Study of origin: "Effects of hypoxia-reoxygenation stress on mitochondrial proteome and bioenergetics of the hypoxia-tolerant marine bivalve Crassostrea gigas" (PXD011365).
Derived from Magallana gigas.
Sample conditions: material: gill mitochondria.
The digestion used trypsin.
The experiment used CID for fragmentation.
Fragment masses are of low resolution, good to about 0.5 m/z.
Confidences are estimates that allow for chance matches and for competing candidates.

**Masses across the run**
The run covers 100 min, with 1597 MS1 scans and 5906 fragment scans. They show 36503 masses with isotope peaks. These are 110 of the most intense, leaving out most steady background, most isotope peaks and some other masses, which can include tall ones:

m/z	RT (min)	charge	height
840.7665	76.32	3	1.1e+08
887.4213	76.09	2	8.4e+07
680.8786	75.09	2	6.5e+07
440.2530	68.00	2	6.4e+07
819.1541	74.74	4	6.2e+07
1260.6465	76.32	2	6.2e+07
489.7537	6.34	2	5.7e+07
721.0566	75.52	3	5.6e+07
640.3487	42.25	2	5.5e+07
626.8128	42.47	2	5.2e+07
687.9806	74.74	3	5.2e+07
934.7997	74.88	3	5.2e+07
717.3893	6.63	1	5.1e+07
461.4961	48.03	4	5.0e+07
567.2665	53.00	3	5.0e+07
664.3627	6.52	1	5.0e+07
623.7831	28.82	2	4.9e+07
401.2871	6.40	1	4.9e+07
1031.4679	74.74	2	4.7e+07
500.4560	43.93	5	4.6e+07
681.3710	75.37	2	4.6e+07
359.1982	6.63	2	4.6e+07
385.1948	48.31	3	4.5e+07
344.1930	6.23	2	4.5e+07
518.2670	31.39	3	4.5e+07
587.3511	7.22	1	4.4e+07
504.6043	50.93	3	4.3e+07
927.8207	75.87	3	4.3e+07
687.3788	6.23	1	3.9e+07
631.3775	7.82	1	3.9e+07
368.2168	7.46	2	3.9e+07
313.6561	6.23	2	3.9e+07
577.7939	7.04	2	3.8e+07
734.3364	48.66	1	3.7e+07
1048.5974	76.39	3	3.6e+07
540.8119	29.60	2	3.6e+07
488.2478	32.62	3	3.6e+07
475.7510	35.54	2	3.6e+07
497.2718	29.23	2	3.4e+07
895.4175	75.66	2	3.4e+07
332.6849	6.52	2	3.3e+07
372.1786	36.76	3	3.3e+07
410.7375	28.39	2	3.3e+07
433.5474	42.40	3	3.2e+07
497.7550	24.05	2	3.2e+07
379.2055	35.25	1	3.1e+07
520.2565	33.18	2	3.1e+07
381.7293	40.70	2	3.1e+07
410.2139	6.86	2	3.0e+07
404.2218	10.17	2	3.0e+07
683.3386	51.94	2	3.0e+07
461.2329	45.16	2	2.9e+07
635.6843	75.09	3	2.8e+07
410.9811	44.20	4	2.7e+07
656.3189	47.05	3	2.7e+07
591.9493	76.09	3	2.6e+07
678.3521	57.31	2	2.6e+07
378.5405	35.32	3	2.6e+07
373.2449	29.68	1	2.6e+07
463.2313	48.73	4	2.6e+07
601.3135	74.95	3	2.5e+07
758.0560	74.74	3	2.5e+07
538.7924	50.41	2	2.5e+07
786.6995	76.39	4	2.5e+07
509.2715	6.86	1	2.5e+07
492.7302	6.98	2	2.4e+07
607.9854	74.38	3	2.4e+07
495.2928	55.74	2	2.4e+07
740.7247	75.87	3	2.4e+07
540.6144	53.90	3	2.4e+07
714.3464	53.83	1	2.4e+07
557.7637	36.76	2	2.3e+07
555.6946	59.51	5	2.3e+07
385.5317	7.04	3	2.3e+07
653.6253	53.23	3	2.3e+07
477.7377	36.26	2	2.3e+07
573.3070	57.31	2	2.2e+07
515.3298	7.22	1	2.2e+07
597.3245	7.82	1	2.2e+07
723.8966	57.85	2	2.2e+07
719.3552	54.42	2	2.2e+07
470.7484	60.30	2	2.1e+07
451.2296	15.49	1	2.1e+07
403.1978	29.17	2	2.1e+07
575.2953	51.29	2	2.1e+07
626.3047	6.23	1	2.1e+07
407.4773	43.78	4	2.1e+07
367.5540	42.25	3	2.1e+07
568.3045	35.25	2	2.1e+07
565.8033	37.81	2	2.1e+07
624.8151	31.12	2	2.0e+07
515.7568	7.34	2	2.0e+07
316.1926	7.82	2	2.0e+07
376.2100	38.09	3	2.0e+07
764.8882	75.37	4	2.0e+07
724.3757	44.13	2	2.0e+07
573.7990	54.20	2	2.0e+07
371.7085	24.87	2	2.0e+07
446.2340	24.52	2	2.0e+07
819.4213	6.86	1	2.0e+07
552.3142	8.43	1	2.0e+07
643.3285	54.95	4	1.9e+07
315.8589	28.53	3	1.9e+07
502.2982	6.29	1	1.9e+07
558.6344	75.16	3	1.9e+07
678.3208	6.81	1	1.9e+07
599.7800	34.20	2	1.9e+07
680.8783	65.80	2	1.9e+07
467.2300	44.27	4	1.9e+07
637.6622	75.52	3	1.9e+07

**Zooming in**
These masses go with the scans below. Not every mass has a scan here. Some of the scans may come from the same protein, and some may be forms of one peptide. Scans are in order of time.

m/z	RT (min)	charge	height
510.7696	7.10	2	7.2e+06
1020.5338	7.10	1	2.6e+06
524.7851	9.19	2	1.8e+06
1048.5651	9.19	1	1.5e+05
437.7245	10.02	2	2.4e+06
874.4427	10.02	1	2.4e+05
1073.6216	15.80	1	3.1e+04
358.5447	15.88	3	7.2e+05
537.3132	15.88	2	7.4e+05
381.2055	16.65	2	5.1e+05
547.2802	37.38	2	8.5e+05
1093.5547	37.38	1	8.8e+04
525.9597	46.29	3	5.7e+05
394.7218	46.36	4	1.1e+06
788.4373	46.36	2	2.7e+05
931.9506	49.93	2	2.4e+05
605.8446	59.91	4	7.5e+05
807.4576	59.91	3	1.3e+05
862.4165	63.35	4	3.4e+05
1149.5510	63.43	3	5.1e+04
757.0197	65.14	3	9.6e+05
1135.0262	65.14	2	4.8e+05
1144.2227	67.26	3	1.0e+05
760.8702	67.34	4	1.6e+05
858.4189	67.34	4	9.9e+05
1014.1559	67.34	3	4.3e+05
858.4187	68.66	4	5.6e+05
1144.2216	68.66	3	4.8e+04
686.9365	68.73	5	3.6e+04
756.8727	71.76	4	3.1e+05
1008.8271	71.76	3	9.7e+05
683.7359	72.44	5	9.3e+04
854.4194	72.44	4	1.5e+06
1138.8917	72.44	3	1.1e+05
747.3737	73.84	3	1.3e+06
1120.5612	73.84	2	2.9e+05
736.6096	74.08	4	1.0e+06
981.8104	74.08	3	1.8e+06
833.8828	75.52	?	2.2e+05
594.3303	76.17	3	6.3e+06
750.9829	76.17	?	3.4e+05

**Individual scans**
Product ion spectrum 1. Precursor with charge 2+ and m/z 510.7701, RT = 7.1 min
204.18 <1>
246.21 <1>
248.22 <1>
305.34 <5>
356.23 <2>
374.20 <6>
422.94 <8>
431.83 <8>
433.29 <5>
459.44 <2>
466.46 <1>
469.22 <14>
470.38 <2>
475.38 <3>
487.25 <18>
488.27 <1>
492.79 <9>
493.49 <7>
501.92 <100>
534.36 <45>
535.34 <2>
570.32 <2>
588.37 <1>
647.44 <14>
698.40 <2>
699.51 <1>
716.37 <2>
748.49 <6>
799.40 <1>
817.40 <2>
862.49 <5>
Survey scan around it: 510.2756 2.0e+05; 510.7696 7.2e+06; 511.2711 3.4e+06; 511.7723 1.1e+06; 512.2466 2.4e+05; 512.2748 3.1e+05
Best candidate: ASNTITQTGK
Est. probability: 99%
Runners-up: none close
Source protein: a variant or close relative of Myeloid-derived growth factor (A0A8W8HNQ8, Magallana gigas)
Matched peaks:
- y2, 204.18
- y3, 305.34
- b4-H2O, 356.23
- b4, 374.20
- y8-H2O(2+), 422.94
- y8(2+), 431.83
- y4, 433.29
- b5-H2O, 469.22
- y9(2+), 475.38
- b5, 487.25
- b5 13C, 488.27
- precursor-H2O(2+), 501.92
- y5, 534.36
- y5 13C, 535.34
- b6-H2O, 570.32
- b6, 588.37
- y6, 647.44
- b7-H2O, 698.40
- b7, 716.37
- y7, 748.49
- b8-H2O, 799.40
- y8, 862.49

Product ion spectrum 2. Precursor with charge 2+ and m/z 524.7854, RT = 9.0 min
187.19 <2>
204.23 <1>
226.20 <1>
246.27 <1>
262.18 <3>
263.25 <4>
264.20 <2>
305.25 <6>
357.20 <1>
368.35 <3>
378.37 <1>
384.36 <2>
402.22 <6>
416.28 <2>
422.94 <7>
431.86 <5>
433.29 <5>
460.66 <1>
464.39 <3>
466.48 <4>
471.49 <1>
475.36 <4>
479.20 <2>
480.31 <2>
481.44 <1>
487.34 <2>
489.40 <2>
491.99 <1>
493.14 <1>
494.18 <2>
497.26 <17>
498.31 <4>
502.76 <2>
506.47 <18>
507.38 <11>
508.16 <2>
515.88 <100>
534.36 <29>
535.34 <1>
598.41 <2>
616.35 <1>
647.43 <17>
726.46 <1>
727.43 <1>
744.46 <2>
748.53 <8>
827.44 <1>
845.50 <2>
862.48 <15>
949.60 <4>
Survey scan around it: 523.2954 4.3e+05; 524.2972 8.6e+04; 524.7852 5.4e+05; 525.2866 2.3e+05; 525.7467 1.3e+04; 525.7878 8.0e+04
Best candidate: VSNTITQTGK
Est. probability: 99%
Runners-up: none close
Source protein: Myeloid-derived growth factor (A0A8W8HNQ8, Magallana gigas)
Matched peaks:
- y2, 204.23
- y3, 305.25
- b4, 402.22
- y8(2+), 431.86
- y4, 433.29
- y9(2+), 475.36
- a5, 487.34
- b5-H2O, 497.26
- precursor-H2O(2+), 515.88
- y5, 534.36
- y5 13C, 535.34
- b6, 616.35
- y6, 647.43
- b7, 744.46
- y7, 748.53
- y8, 862.48
- y9, 949.60

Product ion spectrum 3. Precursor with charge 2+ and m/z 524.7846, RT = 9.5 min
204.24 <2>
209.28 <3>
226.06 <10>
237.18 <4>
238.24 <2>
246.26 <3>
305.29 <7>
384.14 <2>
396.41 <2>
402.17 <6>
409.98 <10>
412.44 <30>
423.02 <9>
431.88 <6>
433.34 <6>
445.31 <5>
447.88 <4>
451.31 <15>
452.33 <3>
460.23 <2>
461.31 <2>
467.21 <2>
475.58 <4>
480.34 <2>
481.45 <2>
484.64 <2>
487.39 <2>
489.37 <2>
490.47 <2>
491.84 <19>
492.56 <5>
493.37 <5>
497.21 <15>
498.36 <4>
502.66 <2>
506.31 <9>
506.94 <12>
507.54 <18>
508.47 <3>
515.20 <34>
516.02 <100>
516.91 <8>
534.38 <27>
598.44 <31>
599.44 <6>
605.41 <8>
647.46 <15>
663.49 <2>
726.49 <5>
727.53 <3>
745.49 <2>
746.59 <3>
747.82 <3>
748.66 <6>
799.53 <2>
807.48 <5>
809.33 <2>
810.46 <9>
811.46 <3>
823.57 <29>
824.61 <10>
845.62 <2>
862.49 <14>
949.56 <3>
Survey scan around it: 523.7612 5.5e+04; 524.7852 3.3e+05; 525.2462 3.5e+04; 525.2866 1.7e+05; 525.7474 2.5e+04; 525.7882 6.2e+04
The same precursor as scan 2. Shared peaks include scan 2's y2, y3, y4, y5, y6, y8 and y9.
Best candidate: VSNTITQTGK
Est. probability: 99%
Runners-up: none close
Source protein: Myeloid-derived growth factor (A0A8W8HNQ8, Magallana gigas)
Matched peaks:
- y2, 204.24
- y3, 305.29
- y8-H2O(2+), 423.02
- y4, 433.34
- a5, 487.39
- precursor-H2O(2+), 516.02
- y5, 534.38
- b6-H2O, 598.44
- y6, 647.46
- b7-H2O, 726.49
- y8, 862.49
- y9, 949.56

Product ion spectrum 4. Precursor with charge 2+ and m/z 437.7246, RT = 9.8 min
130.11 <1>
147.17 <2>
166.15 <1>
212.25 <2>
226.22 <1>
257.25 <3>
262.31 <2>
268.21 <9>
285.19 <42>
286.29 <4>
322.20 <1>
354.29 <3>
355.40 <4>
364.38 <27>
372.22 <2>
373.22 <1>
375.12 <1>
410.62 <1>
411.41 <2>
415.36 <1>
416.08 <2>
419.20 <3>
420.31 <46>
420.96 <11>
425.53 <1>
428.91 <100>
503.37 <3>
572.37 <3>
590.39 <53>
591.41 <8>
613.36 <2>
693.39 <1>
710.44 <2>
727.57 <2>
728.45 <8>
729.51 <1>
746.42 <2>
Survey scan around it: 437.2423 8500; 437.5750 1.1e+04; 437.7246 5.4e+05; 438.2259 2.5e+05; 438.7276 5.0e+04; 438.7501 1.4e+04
Best candidate: FHSQLDK
Est. probability: 99%
Runners-up: none close
Source protein: Myeloid-derived growth factor (A0A8W8HNQ8, Magallana gigas)
Matched peaks:
- y1, 147.17
- a2, 257.25
- b2-NH3, 268.21
- b2, 285.19
- b3-H2O, 354.29
- y6(2+), 364.38
- b3, 372.22
- precursor-H2O(2+), 428.91
- y4, 503.37
- y5-H2O, 572.37
- y5, 590.39
- y5 13C, 591.41
- b5, 613.36
- y6, 727.57
- b6, 728.45
- b6 13C, 729.51

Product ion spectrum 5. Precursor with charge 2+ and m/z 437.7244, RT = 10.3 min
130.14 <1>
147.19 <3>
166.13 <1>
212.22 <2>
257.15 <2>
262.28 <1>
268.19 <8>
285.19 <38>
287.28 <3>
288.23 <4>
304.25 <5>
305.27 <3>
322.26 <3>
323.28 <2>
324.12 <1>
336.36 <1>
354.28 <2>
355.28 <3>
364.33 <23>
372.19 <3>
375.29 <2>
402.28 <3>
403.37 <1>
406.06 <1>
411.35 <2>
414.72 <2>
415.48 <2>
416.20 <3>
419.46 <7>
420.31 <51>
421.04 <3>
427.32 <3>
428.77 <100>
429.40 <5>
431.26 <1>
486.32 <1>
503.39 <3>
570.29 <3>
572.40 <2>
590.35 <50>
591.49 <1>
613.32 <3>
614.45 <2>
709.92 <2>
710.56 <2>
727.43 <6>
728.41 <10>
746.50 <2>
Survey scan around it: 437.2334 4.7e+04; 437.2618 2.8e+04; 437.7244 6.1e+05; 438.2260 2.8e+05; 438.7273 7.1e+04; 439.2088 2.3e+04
The same precursor as scan 4 and at about the same time. Shared peaks include that scan's b3, b5, b6, y1, y4, y5, y6 and y6(2+).
Best candidate: FHSQLDK
Est. probability: 99%
Runners-up: none close
Source protein: Myeloid-derived growth factor (A0A8W8HNQ8, Magallana gigas)
Matched peaks:
- y1, 147.19
- a2, 257.15
- b2, 285.19
- b3-H2O, 354.28
- y6(2+), 364.33
- b3, 372.19
- y3, 375.29
- precursor-H2O(2+), 428.77
- y4, 503.39
- y5-H2O, 572.40
- y5, 590.35
- y5 13C, 591.49
- b5, 613.32
- y6, 727.43
- b6, 728.41

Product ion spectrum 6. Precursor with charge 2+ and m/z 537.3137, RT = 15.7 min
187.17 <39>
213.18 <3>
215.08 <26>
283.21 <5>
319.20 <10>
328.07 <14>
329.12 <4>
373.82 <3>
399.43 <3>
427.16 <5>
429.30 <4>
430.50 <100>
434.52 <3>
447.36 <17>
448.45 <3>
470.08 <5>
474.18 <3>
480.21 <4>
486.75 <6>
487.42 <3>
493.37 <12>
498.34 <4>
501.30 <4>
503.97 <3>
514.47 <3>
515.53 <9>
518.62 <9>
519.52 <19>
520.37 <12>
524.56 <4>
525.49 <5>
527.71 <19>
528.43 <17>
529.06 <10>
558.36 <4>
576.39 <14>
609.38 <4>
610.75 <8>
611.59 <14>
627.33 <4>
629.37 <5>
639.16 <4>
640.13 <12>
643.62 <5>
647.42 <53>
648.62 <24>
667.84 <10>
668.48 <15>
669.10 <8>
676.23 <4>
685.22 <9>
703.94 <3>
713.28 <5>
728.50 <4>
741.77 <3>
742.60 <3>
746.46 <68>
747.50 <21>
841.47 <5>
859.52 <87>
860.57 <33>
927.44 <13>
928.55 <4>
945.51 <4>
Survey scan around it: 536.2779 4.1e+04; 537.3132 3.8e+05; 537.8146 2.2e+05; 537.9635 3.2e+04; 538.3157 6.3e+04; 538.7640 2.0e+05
Best candidate: TIIVAEKGDK
Est. probability: 99%
Runners-up: none close
Source protein: Dynein heavy chain 10, axonemal (CGI_10024887, K1R5R4, Magallana gigas)
Matched peaks:
- a2, 187.17
- b2, 215.08
- y3, 319.20
- b3, 328.07
- y7(2+), 373.82
- a4, 399.43
- y4-H2O, 429.30
- y8(2+), 430.50
- y4, 447.36
- y4 13C, 448.45
- b5, 498.34
- precursor-H2O(2+), 528.43
- y5-H2O, 558.36
- y5, 576.39
- b6-H2O, 609.38
- b6, 627.33
- y6-H2O, 629.37
- y6, 647.42
- y6 13C, 648.62
- y7-H2O, 728.50
- y7, 746.46
- y7 13C, 747.50
- y8-H2O, 841.47
- y8, 859.52
- y8 13C, 860.57
- b9, 927.44
- b9 13C, 928.55

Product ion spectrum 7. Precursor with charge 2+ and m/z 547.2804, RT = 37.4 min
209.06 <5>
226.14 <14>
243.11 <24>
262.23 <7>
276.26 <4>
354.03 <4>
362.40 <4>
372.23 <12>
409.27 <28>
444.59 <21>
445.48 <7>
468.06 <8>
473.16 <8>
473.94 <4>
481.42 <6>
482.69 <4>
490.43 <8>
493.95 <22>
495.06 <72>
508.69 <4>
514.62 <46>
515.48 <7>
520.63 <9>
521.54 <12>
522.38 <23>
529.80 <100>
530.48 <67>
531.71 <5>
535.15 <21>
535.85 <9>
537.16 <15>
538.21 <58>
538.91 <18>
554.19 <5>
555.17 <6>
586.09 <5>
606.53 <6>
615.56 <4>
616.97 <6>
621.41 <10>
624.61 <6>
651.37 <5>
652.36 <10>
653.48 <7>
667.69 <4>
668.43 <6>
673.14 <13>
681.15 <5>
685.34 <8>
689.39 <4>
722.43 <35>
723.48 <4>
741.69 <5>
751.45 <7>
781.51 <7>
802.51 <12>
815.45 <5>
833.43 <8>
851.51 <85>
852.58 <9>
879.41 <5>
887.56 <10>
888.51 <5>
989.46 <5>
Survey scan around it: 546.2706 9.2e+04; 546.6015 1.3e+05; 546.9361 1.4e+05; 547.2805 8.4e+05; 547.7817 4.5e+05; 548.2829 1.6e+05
Best candidate: NQETVIFDK
Est. probability: 99%
Runners-up: none close
Source protein: C1q domain-containing protein (A0A8W8LPQ6, Magallana gigas)
Matched peaks:
- b2-NH3, 226.14
- b2, 243.11
- y2, 262.23
- b3, 372.23
- y3, 409.27
- b4, 473.16
- y8(2+), 490.43
- y4, 522.38
- precursor-H2O(2+), 538.21
- y5, 621.41
- b6-NH3, 668.43
- b6, 685.34
- y6, 722.43
- y6 13C, 723.48
- b7-NH3, 815.45
- y7-H2O, 833.43
- y7, 851.51
- y7 13C, 852.58

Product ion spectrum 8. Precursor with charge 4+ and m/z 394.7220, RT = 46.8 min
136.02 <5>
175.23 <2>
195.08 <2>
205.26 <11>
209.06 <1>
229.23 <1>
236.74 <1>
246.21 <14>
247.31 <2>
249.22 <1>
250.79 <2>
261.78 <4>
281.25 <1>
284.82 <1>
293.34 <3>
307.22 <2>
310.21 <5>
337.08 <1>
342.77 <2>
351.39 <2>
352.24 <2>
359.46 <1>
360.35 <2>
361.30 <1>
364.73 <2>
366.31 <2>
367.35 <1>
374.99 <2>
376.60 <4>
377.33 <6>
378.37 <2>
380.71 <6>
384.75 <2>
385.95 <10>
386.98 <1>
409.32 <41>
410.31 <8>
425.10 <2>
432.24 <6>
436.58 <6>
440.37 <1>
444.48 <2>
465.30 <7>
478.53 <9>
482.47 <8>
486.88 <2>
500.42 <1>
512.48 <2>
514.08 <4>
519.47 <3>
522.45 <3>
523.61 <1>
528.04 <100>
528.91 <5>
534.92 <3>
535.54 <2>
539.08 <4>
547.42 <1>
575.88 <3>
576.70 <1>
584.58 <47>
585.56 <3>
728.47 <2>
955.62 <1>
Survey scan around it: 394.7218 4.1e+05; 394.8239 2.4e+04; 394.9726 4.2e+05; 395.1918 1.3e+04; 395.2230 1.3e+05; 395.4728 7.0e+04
Best candidate: FHSQLDKVVLYAR
Est. probability: 99%
Runners-up: none close
Source protein: Myeloid-derived growth factor (A0A8W8HNQ8, Magallana gigas)
Matched peaks:
- Y immonium, 136.02
- y1, 175.23
- y3(2+), 205.26
- y2, 246.21
- y4(2+), 261.78
- y3, 409.32
- y3 13C, 410.31
- y7(2+), 425.10
- b8(2+), 478.53
- y4, 522.45
- y4 13C, 523.61
- b9(2+), 528.04
- y9(2+), 539.08
- b10(2+), 584.58

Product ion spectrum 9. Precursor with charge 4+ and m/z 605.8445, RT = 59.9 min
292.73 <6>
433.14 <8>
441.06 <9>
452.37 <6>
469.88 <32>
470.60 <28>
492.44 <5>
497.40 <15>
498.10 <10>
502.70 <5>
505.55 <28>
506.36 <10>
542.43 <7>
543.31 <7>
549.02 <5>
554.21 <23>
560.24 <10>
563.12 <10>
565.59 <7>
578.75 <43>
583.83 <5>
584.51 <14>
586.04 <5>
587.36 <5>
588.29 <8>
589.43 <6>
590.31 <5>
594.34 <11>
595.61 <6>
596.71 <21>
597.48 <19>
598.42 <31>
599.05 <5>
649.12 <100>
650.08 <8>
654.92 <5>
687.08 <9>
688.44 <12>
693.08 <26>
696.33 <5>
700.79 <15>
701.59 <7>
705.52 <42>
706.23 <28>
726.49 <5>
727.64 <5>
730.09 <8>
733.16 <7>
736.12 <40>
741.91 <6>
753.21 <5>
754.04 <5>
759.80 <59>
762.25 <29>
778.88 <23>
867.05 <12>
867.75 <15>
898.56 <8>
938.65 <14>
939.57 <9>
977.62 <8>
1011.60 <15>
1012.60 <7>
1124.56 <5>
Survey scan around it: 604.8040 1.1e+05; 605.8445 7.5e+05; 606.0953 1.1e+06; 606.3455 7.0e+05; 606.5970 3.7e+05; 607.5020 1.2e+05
Best candidate: SGAENTKPILITWAPDAAPIKVK
Est. probability: 99%
Runners-up: none close
Source protein: Dynein heavy chain 10, axonemal (CGI_10024887, K1R5R4, Magallana gigas)
Matched peaks:
- y9(2+), 469.88
- y10(2+), 505.55
- b6, 560.24
- b11(2+), 563.12
- y16(3+), 578.75
- y5, 584.51
- y11(2+), 598.42
- y12(2+), 649.12
- b7, 688.44
- y19(3+), 693.08
- y13(2+), 705.52
- y7, 726.49
- y20(3+), 736.12
- b14(2+), 741.91
- y21(3+), 759.80
- y14(2+), 762.25
- y22(3+), 778.88
- y16(2+), 867.05
- b9, 898.56
- y9, 938.65
- y9 13C, 939.57
- b10, 1011.60
- b10 13C, 1012.60
- b11, 1124.56

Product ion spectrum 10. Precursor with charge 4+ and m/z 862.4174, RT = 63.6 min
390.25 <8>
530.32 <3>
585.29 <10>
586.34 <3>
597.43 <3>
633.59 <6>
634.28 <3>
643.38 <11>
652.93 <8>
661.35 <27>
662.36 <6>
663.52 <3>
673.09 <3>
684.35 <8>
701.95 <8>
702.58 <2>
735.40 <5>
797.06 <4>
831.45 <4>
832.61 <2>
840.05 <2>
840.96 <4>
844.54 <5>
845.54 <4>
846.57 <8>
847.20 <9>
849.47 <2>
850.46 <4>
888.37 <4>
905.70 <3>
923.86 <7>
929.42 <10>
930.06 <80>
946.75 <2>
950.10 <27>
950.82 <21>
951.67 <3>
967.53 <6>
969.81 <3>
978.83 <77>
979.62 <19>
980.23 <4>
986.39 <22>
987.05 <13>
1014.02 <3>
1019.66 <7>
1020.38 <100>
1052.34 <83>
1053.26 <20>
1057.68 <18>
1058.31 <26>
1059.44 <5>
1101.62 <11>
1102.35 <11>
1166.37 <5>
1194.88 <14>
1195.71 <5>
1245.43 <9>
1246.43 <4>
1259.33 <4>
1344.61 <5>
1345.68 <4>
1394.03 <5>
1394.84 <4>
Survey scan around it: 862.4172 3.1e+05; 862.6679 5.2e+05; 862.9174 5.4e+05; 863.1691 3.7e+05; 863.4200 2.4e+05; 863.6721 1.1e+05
Best candidate: M[Oxidation]EITGIPTAEGEVFGPEM[Oxidation]TPLKQEEYKFDK
Est. probability: 90%
Runners-up: none close
Source protein: Myeloid-derived growth factor (A0A8W8HNQ8, Magallana gigas)
Matched peaks:
- b3, 390.25
- b6-H2O, 643.38
- b6, 661.35
- b6 13C, 662.36
- y17(3+), 701.95
- y24(3+), 929.42
- y15(2+), 950.10
- y16(2+), 978.83
- y26(3+), 986.39
- y17(2+), 1052.34
- y28(3+), 1057.68
- y18(2+), 1101.62
- y20(2+), 1194.88
- b12, 1245.43
- b12 13C, 1246.43
- y21(2+), 1259.33
- b13, 1344.61
- b13 13C, 1345.68

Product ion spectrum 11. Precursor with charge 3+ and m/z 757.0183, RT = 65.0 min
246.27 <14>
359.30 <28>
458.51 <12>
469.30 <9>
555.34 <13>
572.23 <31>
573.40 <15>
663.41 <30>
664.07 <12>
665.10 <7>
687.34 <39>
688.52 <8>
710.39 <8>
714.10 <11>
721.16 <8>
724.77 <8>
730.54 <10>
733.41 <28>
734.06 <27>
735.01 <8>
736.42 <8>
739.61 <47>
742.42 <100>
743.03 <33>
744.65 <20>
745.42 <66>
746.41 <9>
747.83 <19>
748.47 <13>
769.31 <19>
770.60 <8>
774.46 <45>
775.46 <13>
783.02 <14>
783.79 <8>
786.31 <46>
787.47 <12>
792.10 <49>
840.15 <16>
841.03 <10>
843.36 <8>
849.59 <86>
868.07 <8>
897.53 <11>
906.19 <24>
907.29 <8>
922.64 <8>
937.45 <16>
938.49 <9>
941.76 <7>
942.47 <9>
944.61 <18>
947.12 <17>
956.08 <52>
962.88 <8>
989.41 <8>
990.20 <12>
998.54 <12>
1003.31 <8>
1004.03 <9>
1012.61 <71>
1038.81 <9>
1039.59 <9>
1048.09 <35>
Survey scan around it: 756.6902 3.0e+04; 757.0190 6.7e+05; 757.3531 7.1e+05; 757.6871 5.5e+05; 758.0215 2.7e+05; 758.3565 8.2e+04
Best candidate: SWANLDVGTTDGDYSNDVIAR
Est. probability: 99%
Runners-up: none close
Source protein: Peptidoglycan recognition protein (CGI_10009905, K1RK66, Magallana gigas)
Matched peaks:
- y2 or a2, 246.27
- y3, 359.30
- y4, 458.51
- y8(2+), 469.30
- b5, 572.23
- y12(2+), 663.41
- y6 or b6, 687.34
- y13(2+), 714.10
- b14-H2O(2+), 739.61
- y14(2+), 742.42
- b14(2+), 748.47
- b7-NH3, 769.31
- y7, 774.46
- y7 13C, 775.46
- b15-H2O(2+) or y15-H2O(2+), 783.02
- b7, 786.31
- b7 13C, 787.47
- y15(2+) or b15(2+), 792.10
- b8, 843.36
- y16(2+), 849.59
- y17(2+) or b17(2+), 906.19
- y8, 937.45
- y8 13C, 938.49
- b9, 944.61
- b18-H2O(2+), 947.12
- b18(2+), 956.08
- y18(2+), 962.88
- y19-H2O(2+), 989.41
- y19(2+), 998.54
- b19(2+), 1012.61
- b20(2+), 1048.09

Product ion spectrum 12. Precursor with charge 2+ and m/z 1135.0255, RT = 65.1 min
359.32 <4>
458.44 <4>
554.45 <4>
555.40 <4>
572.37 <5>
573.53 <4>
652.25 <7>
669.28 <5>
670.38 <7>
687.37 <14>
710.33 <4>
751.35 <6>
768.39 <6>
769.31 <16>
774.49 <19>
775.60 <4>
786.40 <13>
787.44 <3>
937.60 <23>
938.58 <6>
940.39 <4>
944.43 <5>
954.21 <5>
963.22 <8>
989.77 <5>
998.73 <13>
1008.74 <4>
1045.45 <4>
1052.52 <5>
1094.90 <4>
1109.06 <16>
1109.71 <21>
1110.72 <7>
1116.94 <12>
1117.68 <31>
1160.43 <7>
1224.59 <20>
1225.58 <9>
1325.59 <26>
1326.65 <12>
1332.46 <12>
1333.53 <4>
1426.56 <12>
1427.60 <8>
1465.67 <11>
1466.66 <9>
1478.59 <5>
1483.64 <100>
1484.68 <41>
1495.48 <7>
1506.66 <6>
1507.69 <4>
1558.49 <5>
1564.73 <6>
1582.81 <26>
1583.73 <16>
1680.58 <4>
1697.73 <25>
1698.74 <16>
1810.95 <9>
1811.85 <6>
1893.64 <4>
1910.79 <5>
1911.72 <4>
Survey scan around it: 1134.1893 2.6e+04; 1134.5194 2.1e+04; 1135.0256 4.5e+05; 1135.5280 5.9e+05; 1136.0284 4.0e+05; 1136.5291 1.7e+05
Same neutral mass as scan 11, at another charge and at about the same time. The peaks in common include scan 11's b7, b9, y3, y4, y7, y8, y18(2+) and y19(2+).
Best candidate: SWANLDVGTTDGDYSNDVIAR
Est. probability: 99%
Runners-up: none close
Source protein: Peptidoglycan recognition protein (CGI_10009905, K1RK66, Magallana gigas)
Matched peaks:
- y3, 359.32
- y4, 458.44
- b5-H2O, 554.45
- b5, 572.37
- b6 or y6, 687.37
- b7-H2O, 768.39
- b7-NH3, 769.31
- y7, 774.49
- y7 13C, 775.60
- b7, 786.40
- b7 13C, 787.44
- y8, 937.60
- y8 13C, 938.58
- b9, 944.43
- y18(2+), 963.22
- y19(2+), 998.73
- b10, 1045.45
- y9, 1052.52
- y10, 1109.71
- y10 13C, 1110.72
- b11, 1160.43
- y11, 1224.59
- y11 13C, 1225.58
- y12, 1325.59
- y12 13C, 1326.65
- b13, 1332.46
- b13 13C, 1333.53
- y13, 1426.56
- y13 13C, 1427.60
- y14-H2O, 1465.67
- y14-H2O 13C, 1466.66
- b14-NH3, 1478.59
- y14, 1483.64
- y14 13C, 1484.68
- b14, 1495.48
- y15, 1582.81
- y15 13C, 1583.73
- y16, 1697.73
- y16 13C, 1698.74
- y17, 1810.95
- b18, 1910.79
- b18 13C, 1911.72

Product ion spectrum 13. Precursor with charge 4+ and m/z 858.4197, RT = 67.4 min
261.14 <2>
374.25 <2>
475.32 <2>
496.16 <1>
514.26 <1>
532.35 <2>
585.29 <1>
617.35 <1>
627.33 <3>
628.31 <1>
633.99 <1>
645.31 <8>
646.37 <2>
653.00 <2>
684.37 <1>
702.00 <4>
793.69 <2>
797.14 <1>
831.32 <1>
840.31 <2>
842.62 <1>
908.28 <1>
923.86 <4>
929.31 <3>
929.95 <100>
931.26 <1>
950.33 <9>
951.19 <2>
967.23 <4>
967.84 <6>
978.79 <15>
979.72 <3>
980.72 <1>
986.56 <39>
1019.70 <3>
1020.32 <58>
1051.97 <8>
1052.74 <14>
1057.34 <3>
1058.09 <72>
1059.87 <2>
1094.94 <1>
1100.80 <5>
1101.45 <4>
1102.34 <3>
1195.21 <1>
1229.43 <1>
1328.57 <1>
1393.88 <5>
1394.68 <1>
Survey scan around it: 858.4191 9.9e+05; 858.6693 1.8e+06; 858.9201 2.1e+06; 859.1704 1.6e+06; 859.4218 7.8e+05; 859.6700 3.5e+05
Compared with scan 10, this peptide measures about 15.99 Da lighter. Recurring here: that scan's y15(2+), y16(2+), y17(3+), y18(2+) and y26(3+). Shifted by that mass: scan 10's b6 to 645.31.
Best candidate: MEITGIPTAEGEVFGPEM[Oxidation]TPLKQEEYKFDK
Est. probability: 90%
Runners-up: none close
Source protein: Myeloid-derived growth factor (A0A8W8HNQ8, Magallana gigas)
Matched peaks:
- b2, 261.14
- b6-H2O, 627.33
- b6-H2O 13C, 628.31
- b6, 645.31
- b6 13C, 646.37
- y16(3+), 653.00
- y17(3+), 702.00
- y15(2+), 950.33
- y25(3+), 967.23
- y16(2+), 978.79
- y26(3+), 986.56
- y27(3+), 1020.32
- b20(2+), 1052.74
- b28(3+), 1057.34
- y18(2+), 1101.45
- y24(2+), 1393.88

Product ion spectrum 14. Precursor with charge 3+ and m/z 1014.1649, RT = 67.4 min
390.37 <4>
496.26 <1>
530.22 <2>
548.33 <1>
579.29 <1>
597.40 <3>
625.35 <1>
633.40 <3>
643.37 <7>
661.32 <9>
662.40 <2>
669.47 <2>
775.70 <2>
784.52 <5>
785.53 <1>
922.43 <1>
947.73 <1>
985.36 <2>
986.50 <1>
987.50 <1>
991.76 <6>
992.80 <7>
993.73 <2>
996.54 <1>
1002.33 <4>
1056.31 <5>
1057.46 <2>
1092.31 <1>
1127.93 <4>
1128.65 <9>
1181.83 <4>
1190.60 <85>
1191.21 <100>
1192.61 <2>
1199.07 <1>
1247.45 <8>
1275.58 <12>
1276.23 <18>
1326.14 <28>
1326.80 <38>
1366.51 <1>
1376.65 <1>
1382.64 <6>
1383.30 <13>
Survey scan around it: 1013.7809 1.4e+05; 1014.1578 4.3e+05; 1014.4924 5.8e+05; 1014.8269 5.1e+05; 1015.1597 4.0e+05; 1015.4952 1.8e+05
Compared with scan 10, this peptide measures about 406.17 Da lighter. Recurring here: that scan's b3 and b6. Moved by the same mass, divided by the ion's charge: that scan's y20(2+) to 991.76 (y17(2+) here), y21(2+) to 1056.31 (y18(2+) here).
Best candidate: M[Oxidation]EITGIPTAEGEVFGPEMTPLKQEEYK
Est. probability: 90%
Runners-up: none close
Source protein: Myeloid-derived growth factor (A0A8W8HNQ8, Magallana gigas)
Matched peaks:
- b3, 390.37
- a6, 633.40
- b6-H2O, 643.37
- b6, 661.32
- b6 13C, 662.40
- y17(2+), 991.76
- y18(2+), 1056.31
- y21(2+), 1190.60
- y22(2+), 1247.45
- y23(2+), 1275.58
- y24(2+), 1326.14
- y25(2+), 1382.64

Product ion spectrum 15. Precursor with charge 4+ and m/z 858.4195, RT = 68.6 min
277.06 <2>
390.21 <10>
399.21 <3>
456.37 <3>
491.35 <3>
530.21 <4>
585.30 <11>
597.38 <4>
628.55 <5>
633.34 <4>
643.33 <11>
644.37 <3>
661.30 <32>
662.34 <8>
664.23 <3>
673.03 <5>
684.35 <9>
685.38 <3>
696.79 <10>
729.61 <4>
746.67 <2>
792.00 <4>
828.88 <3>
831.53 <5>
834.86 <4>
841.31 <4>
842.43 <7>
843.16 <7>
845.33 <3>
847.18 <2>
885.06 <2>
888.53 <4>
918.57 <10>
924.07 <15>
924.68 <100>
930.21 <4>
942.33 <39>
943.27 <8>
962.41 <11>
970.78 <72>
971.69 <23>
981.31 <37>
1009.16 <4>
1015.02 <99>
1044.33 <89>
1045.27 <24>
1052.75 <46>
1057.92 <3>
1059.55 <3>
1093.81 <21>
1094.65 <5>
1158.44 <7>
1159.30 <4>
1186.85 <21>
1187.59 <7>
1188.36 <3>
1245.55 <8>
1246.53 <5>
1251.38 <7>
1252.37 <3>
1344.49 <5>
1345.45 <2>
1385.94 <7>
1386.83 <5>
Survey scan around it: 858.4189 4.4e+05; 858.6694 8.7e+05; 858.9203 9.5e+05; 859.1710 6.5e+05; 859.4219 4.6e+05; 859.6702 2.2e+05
Relative to scan 10, this peptide measures about 15.99 Da lighter. Shared peaks include scan 10's b3, b6, b12 and b13. Moved by the same mass, divided by the ion's charge: that scan's y15(2+) to 942.33, y16(2+) to 970.78, y17(2+) to 1044.33, y17(3+) to 696.79, y18(2+) to 1093.81.
Best candidate: M[Oxidation]EITGIPTAEGEVFGPEMTPLKQEEYKFDK
Est. probability: 90%
Runners-up: none close
Source protein: Myeloid-derived growth factor (A0A8W8HNQ8, Magallana gigas)
Matched peaks:
- b2, 277.06
- b3, 390.21
- b4, 491.35
- b6-H2O, 643.33
- b6-H2O 13C, 644.37
- b6, 661.30
- b6 13C, 662.34
- y17(3+), 696.79
- b8-H2O, 841.31
- y24(3+), 924.07
- y15(2+), 942.33
- y16(2+), 970.78
- y26(3+), 981.31
- y17(2+), 1044.33
- b20(2+), 1052.75
- b10, 1059.55
- y18(2+), 1093.81
- y20(2+), 1186.85
- b12, 1245.55
- b12 13C, 1246.53
- y21(2+), 1251.38
- b13, 1344.49
- b13 13C, 1345.45
- y24(2+), 1385.94

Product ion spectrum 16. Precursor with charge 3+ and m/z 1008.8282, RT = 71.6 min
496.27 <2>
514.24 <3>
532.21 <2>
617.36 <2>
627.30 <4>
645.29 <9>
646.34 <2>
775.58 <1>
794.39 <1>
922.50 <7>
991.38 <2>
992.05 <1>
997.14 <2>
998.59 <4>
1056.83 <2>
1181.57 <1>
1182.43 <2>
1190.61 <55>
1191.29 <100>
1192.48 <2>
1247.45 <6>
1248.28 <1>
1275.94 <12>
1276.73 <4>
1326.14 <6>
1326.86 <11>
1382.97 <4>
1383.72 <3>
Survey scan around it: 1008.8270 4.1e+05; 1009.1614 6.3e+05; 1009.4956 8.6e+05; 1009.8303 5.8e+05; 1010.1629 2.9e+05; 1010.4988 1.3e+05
Relative to scan 14, this peptide measures about 16.01 Da lighter. Shared peaks include that scan's y21(2+), y22(2+), y23(2+), y24(2+) and y25(2+). Moved by the same mass: scan 14's b6 to 645.29.
Best candidate: MEITGIPTAEGEVFGPEMTPLKQEEYK
Est. probability: 90%
Runners-up: none close
Source protein: Myeloid-derived growth factor (A0A8W8HNQ8, Magallana gigas)
Matched peaks:
- b5-H2O, 514.24
- b5, 532.21
- b6-H2O, 627.30
- b6, 645.29
- b6 13C, 646.34
- y25(3+), 922.50
- y21(2+), 1190.61
- y22(2+), 1247.45
- y23(2+), 1275.94
- y24(2+), 1326.14
- y25(2+), 1382.97

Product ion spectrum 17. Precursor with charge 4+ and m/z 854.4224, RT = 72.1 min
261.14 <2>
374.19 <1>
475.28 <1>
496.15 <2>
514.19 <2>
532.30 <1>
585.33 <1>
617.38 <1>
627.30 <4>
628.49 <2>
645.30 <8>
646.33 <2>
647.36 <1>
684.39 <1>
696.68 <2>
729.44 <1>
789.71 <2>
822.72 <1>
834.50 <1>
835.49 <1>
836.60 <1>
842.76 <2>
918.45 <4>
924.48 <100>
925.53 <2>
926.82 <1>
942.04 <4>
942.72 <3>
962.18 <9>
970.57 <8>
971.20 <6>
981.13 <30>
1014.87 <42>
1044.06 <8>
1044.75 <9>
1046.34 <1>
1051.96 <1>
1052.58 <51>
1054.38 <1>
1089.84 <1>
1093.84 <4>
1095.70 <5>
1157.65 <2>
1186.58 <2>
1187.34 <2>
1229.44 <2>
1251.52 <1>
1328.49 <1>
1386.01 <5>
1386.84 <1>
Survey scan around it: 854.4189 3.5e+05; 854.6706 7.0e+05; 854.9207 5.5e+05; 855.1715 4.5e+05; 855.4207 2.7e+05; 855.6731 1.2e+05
Compared with scan 15, this peptide measures about 15.99 Da lighter. Shared peaks include scan 15's y15(2+), y16(2+), y17(2+), y17(3+), y18(2+), y24(2+), y24(3+) and y26(3+). Moved by the same mass, divided by the ion's charge: scan 15's b6 to 645.30, b20(2+) to 1044.75.
Best candidate: MEITGIPTAEGEVFGPEMTPLKQEEYKFDK
Est. probability: 99%
Runners-up: none close
Source protein: Myeloid-derived growth factor (A0A8W8HNQ8, Magallana gigas)
Matched peaks:
- b6-H2O, 627.30
- b6-H2O 13C, 628.49
- b6, 645.30
- b6 13C, 646.33
- y17(3+), 696.68
- y24(3+), 924.48
- y15(2+), 942.04
- y25(3+) or y16-NH3(2+), 962.18
- y16(2+), 970.57
- y26(3+), 981.13
- y27(3+), 1014.87
- y17(2+), 1044.06
- b20(2+), 1044.75
- y28(3+), 1052.58
- y18(2+), 1093.84
- y24(2+), 1386.01

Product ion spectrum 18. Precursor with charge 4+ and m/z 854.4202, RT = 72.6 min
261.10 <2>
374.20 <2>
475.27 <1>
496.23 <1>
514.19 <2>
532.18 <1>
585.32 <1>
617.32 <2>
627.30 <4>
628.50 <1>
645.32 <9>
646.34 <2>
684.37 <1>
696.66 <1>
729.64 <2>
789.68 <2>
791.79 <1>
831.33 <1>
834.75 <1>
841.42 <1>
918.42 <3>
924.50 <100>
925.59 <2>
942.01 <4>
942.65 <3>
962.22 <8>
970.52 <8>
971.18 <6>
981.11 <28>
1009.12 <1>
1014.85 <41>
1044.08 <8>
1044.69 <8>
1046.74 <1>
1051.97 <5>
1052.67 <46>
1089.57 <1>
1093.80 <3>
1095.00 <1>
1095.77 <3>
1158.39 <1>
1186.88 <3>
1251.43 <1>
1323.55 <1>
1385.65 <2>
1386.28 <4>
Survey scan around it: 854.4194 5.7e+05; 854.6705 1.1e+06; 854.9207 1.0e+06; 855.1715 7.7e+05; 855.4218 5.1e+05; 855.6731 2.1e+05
Same precursor as scan 17 and at about the same time. Recurring here: that scan's y16(2+), y17(2+), y18(2+), y24(2+), y24(3+), y26(3+), y27(3+) and y28(3+).
Best candidate: MEITGIPTAEGEVFGPEMTPLKQEEYKFDK
Est. probability: 90%
Runners-up: none close
Source protein: Myeloid-derived growth factor (A0A8W8HNQ8, Magallana gigas)
Matched peaks:
- b6-H2O, 627.30
- b6-H2O 13C, 628.50
- b6, 645.32
- b6 13C, 646.34
- y24(3+), 924.50
- y15(2+), 942.01
- y25(3+) or y16-NH3(2+), 962.22
- y16(2+), 970.52
- y26(3+), 981.11
- y27(3+), 1014.85
- y17(2+), 1044.08
- b28(3+), 1051.97
- y28(3+), 1052.67
- y18(2+), 1093.80
- y20(2+), 1186.88
- y24(2+), 1385.65

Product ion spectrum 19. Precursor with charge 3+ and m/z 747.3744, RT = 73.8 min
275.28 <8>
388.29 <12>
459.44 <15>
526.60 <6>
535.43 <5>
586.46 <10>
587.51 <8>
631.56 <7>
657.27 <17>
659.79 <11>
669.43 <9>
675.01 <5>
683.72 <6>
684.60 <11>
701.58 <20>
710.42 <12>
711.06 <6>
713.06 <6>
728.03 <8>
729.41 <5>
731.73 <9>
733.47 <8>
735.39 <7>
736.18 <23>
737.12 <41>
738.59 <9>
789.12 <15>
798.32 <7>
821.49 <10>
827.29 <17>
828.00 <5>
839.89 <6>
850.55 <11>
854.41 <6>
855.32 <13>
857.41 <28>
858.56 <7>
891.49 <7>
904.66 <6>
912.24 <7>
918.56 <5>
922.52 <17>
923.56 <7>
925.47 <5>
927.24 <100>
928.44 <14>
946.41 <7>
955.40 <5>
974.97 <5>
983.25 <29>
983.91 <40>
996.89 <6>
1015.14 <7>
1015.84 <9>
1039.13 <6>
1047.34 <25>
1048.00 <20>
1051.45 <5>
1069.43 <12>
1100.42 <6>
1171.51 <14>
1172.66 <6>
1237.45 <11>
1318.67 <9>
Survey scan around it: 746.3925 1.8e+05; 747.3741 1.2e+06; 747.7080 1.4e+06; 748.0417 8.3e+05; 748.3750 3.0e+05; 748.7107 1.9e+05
Best candidate: PGGGMSGITVAGDAFTAYQALQK
Est. probability: 99%
Runners-up: none close
Source protein: Dynein heavy chain 10, axonemal (CGI_10024887, K1R5R4, Magallana gigas)
Matched peaks:
- y2, 275.28
- y3, 388.29
- y9(2+), 535.43
- b14(2+), 586.46
- b8, 657.27
- b15(2+), 659.79
- b16-H2O(2+), 701.58
- b16(2+), 710.42
- b17-H2O(2+), 737.12
- y7, 821.49
- b18(2+), 827.29
- y16-H2O(2+), 839.89
- b10, 857.41
- b10 13C, 858.56
- b19(2+), 891.49
- y8, 922.52
- y8 13C, 923.56
- b20(2+), 927.24
- b21(2+), 983.91
- y20(2+), 1015.14
- b22(2+), 1047.34
- y9-H2O, 1051.45
- y9, 1069.43
- b13, 1100.42
- b14, 1171.51
- b14 13C, 1172.66
- b15, 1318.67

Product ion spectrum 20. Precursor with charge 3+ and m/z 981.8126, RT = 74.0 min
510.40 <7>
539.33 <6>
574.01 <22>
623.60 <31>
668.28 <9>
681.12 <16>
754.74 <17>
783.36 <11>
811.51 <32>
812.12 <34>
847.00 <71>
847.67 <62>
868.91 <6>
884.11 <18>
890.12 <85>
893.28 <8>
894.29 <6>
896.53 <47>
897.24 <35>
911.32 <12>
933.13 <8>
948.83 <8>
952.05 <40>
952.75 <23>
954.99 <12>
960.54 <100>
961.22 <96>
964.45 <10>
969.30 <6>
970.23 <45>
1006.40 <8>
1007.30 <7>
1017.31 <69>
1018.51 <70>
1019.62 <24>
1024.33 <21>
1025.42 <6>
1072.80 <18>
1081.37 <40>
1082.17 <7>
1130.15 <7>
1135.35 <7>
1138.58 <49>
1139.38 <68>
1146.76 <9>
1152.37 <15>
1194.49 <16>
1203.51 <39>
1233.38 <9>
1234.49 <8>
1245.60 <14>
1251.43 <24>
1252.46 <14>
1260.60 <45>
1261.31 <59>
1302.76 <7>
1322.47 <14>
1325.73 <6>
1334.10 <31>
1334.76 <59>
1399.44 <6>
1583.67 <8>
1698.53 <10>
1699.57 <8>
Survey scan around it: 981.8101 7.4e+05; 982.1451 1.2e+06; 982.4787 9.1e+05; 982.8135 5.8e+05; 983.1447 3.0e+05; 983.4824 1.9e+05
Best candidate: FEM[Oxidation]DEDQIQVANFDVKPGGALLSFEK
Est. probability: 99%
Runners-up: none close
Source protein: Myeloid-derived growth factor (A0A8W8HNQ8, Magallana gigas)
Matched peaks:
- b4, 539.33
- y11(2+), 574.01
- y12(2+) or y5, 623.60
- b5, 668.28
- y13(2+), 681.12
- y14(2+), 754.74
- b6 or b13-H2O(2+), 783.36
- y15(2+), 811.51
- y16(2+), 847.00
- b7-H2O, 893.28
- y17(2+), 896.53
- b7, 911.32
- y25(3+), 933.13
- y18(2+), 960.54
- b8-H2O, 1006.40
- y19(2+), 1017.31
- y10, 1018.51
- y10 13C, 1019.62
- b8, 1024.33
- b8 13C, 1025.42
- y20(2+), 1081.37
- b9-NH3, 1135.35
- y21(2+), 1138.58
- y11, 1146.76
- b9, 1152.37
- y22-H2O(2+) or y22-NH3(2+), 1194.49
- y22(2+), 1203.51
- b10-H2O, 1233.38
- y12, 1245.60
- b10, 1251.43
- b10 13C, 1252.46
- y23(2+), 1260.60
- b23(2+), 1261.31
- b11, 1322.47
- y24(2+), 1334.10
- b24(2+), 1334.76
- b25(2+), 1399.44
- b13, 1583.67
- b14, 1698.53
- b14 13C, 1699.57

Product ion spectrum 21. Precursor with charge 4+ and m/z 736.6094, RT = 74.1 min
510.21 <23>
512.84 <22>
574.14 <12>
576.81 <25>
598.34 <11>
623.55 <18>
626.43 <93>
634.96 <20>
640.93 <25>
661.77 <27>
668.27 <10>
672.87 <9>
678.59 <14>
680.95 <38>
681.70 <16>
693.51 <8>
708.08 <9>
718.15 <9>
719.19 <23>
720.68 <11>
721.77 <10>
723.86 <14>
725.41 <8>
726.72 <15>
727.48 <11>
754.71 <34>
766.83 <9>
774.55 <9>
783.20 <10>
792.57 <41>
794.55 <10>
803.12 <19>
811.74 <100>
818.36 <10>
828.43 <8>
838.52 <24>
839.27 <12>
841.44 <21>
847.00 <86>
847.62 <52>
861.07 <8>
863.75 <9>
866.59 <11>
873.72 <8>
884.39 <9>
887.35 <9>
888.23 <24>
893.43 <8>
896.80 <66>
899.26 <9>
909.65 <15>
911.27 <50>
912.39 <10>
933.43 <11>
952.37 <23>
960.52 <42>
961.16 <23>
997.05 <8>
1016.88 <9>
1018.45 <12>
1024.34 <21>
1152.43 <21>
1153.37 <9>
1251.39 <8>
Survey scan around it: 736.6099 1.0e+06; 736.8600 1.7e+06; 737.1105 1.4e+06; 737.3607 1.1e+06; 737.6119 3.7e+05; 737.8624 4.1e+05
The same neutral mass as scan 20, in a different charge state and at about the same time. Shared peaks include that scan's b10, y10, y13(2+), y14(2+), y15(2+), y16(2+), y17(2+) and y18(2+).
Best candidate: FEM[Oxidation]DEDQIQVANFDVKPGGALLSFEK
Est. probability: 99%
Runners-up: none close
Source protein: Myeloid-derived growth factor (A0A8W8HNQ8, Magallana gigas)
Matched peaks:
- y4, 510.21
- y12(2+) or y5, 623.55
- b10(2+), 626.43
- b5, 668.27
- y13(2+), 680.95
- y14(2+), 754.71
- b6, 783.20
- b13(2+), 792.57
- y15(2+), 811.74
- y16(2+), 847.00
- y17(2+), 896.80
- b15(2+), 899.26
- b7, 911.27
- b7 13C, 912.39
- y18(2+), 960.52
- y10, 1018.45
- b8, 1024.34
- b9, 1152.43
- b9 13C, 1153.37
- b10, 1251.39

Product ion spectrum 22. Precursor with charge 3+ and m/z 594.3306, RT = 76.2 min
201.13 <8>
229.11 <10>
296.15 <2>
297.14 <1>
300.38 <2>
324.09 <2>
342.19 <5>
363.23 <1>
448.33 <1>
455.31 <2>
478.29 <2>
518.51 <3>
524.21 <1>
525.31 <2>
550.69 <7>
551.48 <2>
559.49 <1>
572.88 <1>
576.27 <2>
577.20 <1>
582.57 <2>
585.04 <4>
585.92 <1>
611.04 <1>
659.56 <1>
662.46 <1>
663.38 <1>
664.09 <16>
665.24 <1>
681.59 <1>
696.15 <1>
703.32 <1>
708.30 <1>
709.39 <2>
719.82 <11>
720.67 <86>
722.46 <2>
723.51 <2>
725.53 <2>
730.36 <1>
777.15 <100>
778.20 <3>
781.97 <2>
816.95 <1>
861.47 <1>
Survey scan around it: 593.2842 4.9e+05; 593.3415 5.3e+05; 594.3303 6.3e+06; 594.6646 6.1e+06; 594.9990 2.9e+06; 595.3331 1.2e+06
Best candidate: DLILEEFVTFDALKK
Est. probability: 60%
Runners-up: none close
Source protein: Superoxide dismutase (A0A8W8JBN8, Magallana gigas), if the peptide is right
Matched peaks:
- a2, 201.13
- b2, 229.11
- b3, 342.19
- y13(3+), 518.51
- y11(2+), 664.09
- y12(2+), 720.67
- y13(2+), 777.15

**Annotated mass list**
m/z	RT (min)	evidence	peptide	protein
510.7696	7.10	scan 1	ASNTITQTGK	a variant or close relative of Myeloid-derived growth factor (A0A8W8HNQ8)
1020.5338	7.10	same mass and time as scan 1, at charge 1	ASNTITQTGK	a variant or close relative of Myeloid-derived growth factor (A0A8W8HNQ8)
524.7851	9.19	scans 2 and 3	VSNTITQTGK	Myeloid-derived growth factor (A0A8W8HNQ8)
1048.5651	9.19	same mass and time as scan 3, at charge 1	VSNTITQTGK	Myeloid-derived growth factor (A0A8W8HNQ8)
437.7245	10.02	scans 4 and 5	FHSQLDK	Myeloid-derived growth factor (A0A8W8HNQ8)
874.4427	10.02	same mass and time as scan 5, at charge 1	FHSQLDK	Myeloid-derived growth factor (A0A8W8HNQ8)
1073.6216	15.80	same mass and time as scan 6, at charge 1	TIIVAEKGDK	Dynein heavy chain 10, axonemal (K1R5R4)
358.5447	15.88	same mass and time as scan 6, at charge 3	TIIVAEKGDK	Dynein heavy chain 10, axonemal (K1R5R4)
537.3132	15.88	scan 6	TIIVAEKGDK	Dynein heavy chain 10, axonemal (K1R5R4)
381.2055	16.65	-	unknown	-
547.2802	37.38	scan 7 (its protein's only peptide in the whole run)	NQETVIFDK	C1q domain-containing protein (A0A8W8LPQ6) (rests on one peptide)
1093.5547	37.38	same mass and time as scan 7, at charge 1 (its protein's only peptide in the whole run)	NQETVIFDK	C1q domain-containing protein (A0A8W8LPQ6) (rests on one peptide)
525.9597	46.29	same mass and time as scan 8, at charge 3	FHSQLDKVVLYAR	Myeloid-derived growth factor (A0A8W8HNQ8)
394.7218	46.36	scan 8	FHSQLDKVVLYAR	Myeloid-derived growth factor (A0A8W8HNQ8)
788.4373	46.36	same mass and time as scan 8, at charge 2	FHSQLDKVVLYAR	Myeloid-derived growth factor (A0A8W8HNQ8)
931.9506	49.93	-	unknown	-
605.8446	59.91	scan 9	SGAENTKPILITWAPDAAPIKVK	Dynein heavy chain 10, axonemal (K1R5R4)
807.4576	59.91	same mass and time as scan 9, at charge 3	SGAENTKPILITWAPDAAPIKVK	Dynein heavy chain 10, axonemal (K1R5R4)
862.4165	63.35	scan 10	M[Oxidation]EITGIPTAEGEVFGPEM[Oxidation]TPLKQEEYKFDK	Myeloid-derived growth factor (A0A8W8HNQ8)
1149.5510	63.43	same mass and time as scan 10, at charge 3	M[Oxidation]EITGIPTAEGEVFGPEM[Oxidation]TPLKQEEYKFDK	Myeloid-derived growth factor (A0A8W8HNQ8)
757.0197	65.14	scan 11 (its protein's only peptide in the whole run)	SWANLDVGTTDGDYSNDVIAR	Peptidoglycan recognition protein (K1RK66) (rests on one peptide)
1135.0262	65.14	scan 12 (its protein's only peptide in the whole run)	SWANLDVGTTDGDYSNDVIAR	Peptidoglycan recognition protein (K1RK66) (rests on one peptide)
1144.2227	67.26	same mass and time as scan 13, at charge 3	MEITGIPTAEGEVFGPEM[Oxidation]TPLKQEEYKFDK	Myeloid-derived growth factor (A0A8W8HNQ8)
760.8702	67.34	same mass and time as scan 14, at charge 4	M[Oxidation]EITGIPTAEGEVFGPEMTPLKQEEYK	Myeloid-derived growth factor (A0A8W8HNQ8)
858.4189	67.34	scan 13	MEITGIPTAEGEVFGPEM[Oxidation]TPLKQEEYKFDK	Myeloid-derived growth factor (A0A8W8HNQ8)
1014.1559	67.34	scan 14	M[Oxidation]EITGIPTAEGEVFGPEMTPLKQEEYK	Myeloid-derived growth factor (A0A8W8HNQ8)
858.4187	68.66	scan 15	M[Oxidation]EITGIPTAEGEVFGPEMTPLKQEEYKFDK	Myeloid-derived growth factor (A0A8W8HNQ8)
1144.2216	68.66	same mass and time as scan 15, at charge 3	M[Oxidation]EITGIPTAEGEVFGPEMTPLKQEEYKFDK	Myeloid-derived growth factor (A0A8W8HNQ8)
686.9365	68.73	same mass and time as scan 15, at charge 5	M[Oxidation]EITGIPTAEGEVFGPEMTPLKQEEYKFDK	Myeloid-derived growth factor (A0A8W8HNQ8)
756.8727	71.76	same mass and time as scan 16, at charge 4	MEITGIPTAEGEVFGPEMTPLKQEEYK	Myeloid-derived growth factor (A0A8W8HNQ8)
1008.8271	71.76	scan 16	MEITGIPTAEGEVFGPEMTPLKQEEYK	Myeloid-derived growth factor (A0A8W8HNQ8)
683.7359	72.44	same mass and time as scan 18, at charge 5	MEITGIPTAEGEVFGPEMTPLKQEEYKFDK	Myeloid-derived growth factor (A0A8W8HNQ8)
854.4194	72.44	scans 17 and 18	MEITGIPTAEGEVFGPEMTPLKQEEYKFDK	Myeloid-derived growth factor (A0A8W8HNQ8)
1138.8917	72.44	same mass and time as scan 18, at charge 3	MEITGIPTAEGEVFGPEMTPLKQEEYKFDK	Myeloid-derived growth factor (A0A8W8HNQ8)
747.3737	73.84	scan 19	PGGGMSGITVAGDAFTAYQALQK	Dynein heavy chain 10, axonemal (K1R5R4)
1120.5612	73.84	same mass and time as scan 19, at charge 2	PGGGMSGITVAGDAFTAYQALQK	Dynein heavy chain 10, axonemal (K1R5R4)
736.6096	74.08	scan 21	FEM[Oxidation]DEDQIQVANFDVKPGGALLSFEK	Myeloid-derived growth factor (A0A8W8HNQ8)
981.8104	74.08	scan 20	FEM[Oxidation]DEDQIQVANFDVKPGGALLSFEK	Myeloid-derived growth factor (A0A8W8HNQ8)
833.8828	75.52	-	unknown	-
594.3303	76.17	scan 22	DLILEEFVTFDALKK (uncertain)	Superoxide dismutase (A0A8W8JBN8), if the peptide is right
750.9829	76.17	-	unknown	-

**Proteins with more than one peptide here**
- Scans 1, 2, 3, 4, 5, 8, 10, 13, 14, 15, 16, 17, 18, 20 and 21: 7 peptides of Myeloid-derived growth factor (A0A8W8HNQ8, Magallana gigas) or of its close relatives.
- Scans 6, 9 and 19: 3 peptides of Dynein heavy chain 10, axonemal (CGI_10024887, K1R5R4, Magallana gigas). These scans cover residues 2-24, 40-49 and 78-100 of its 5116 residues.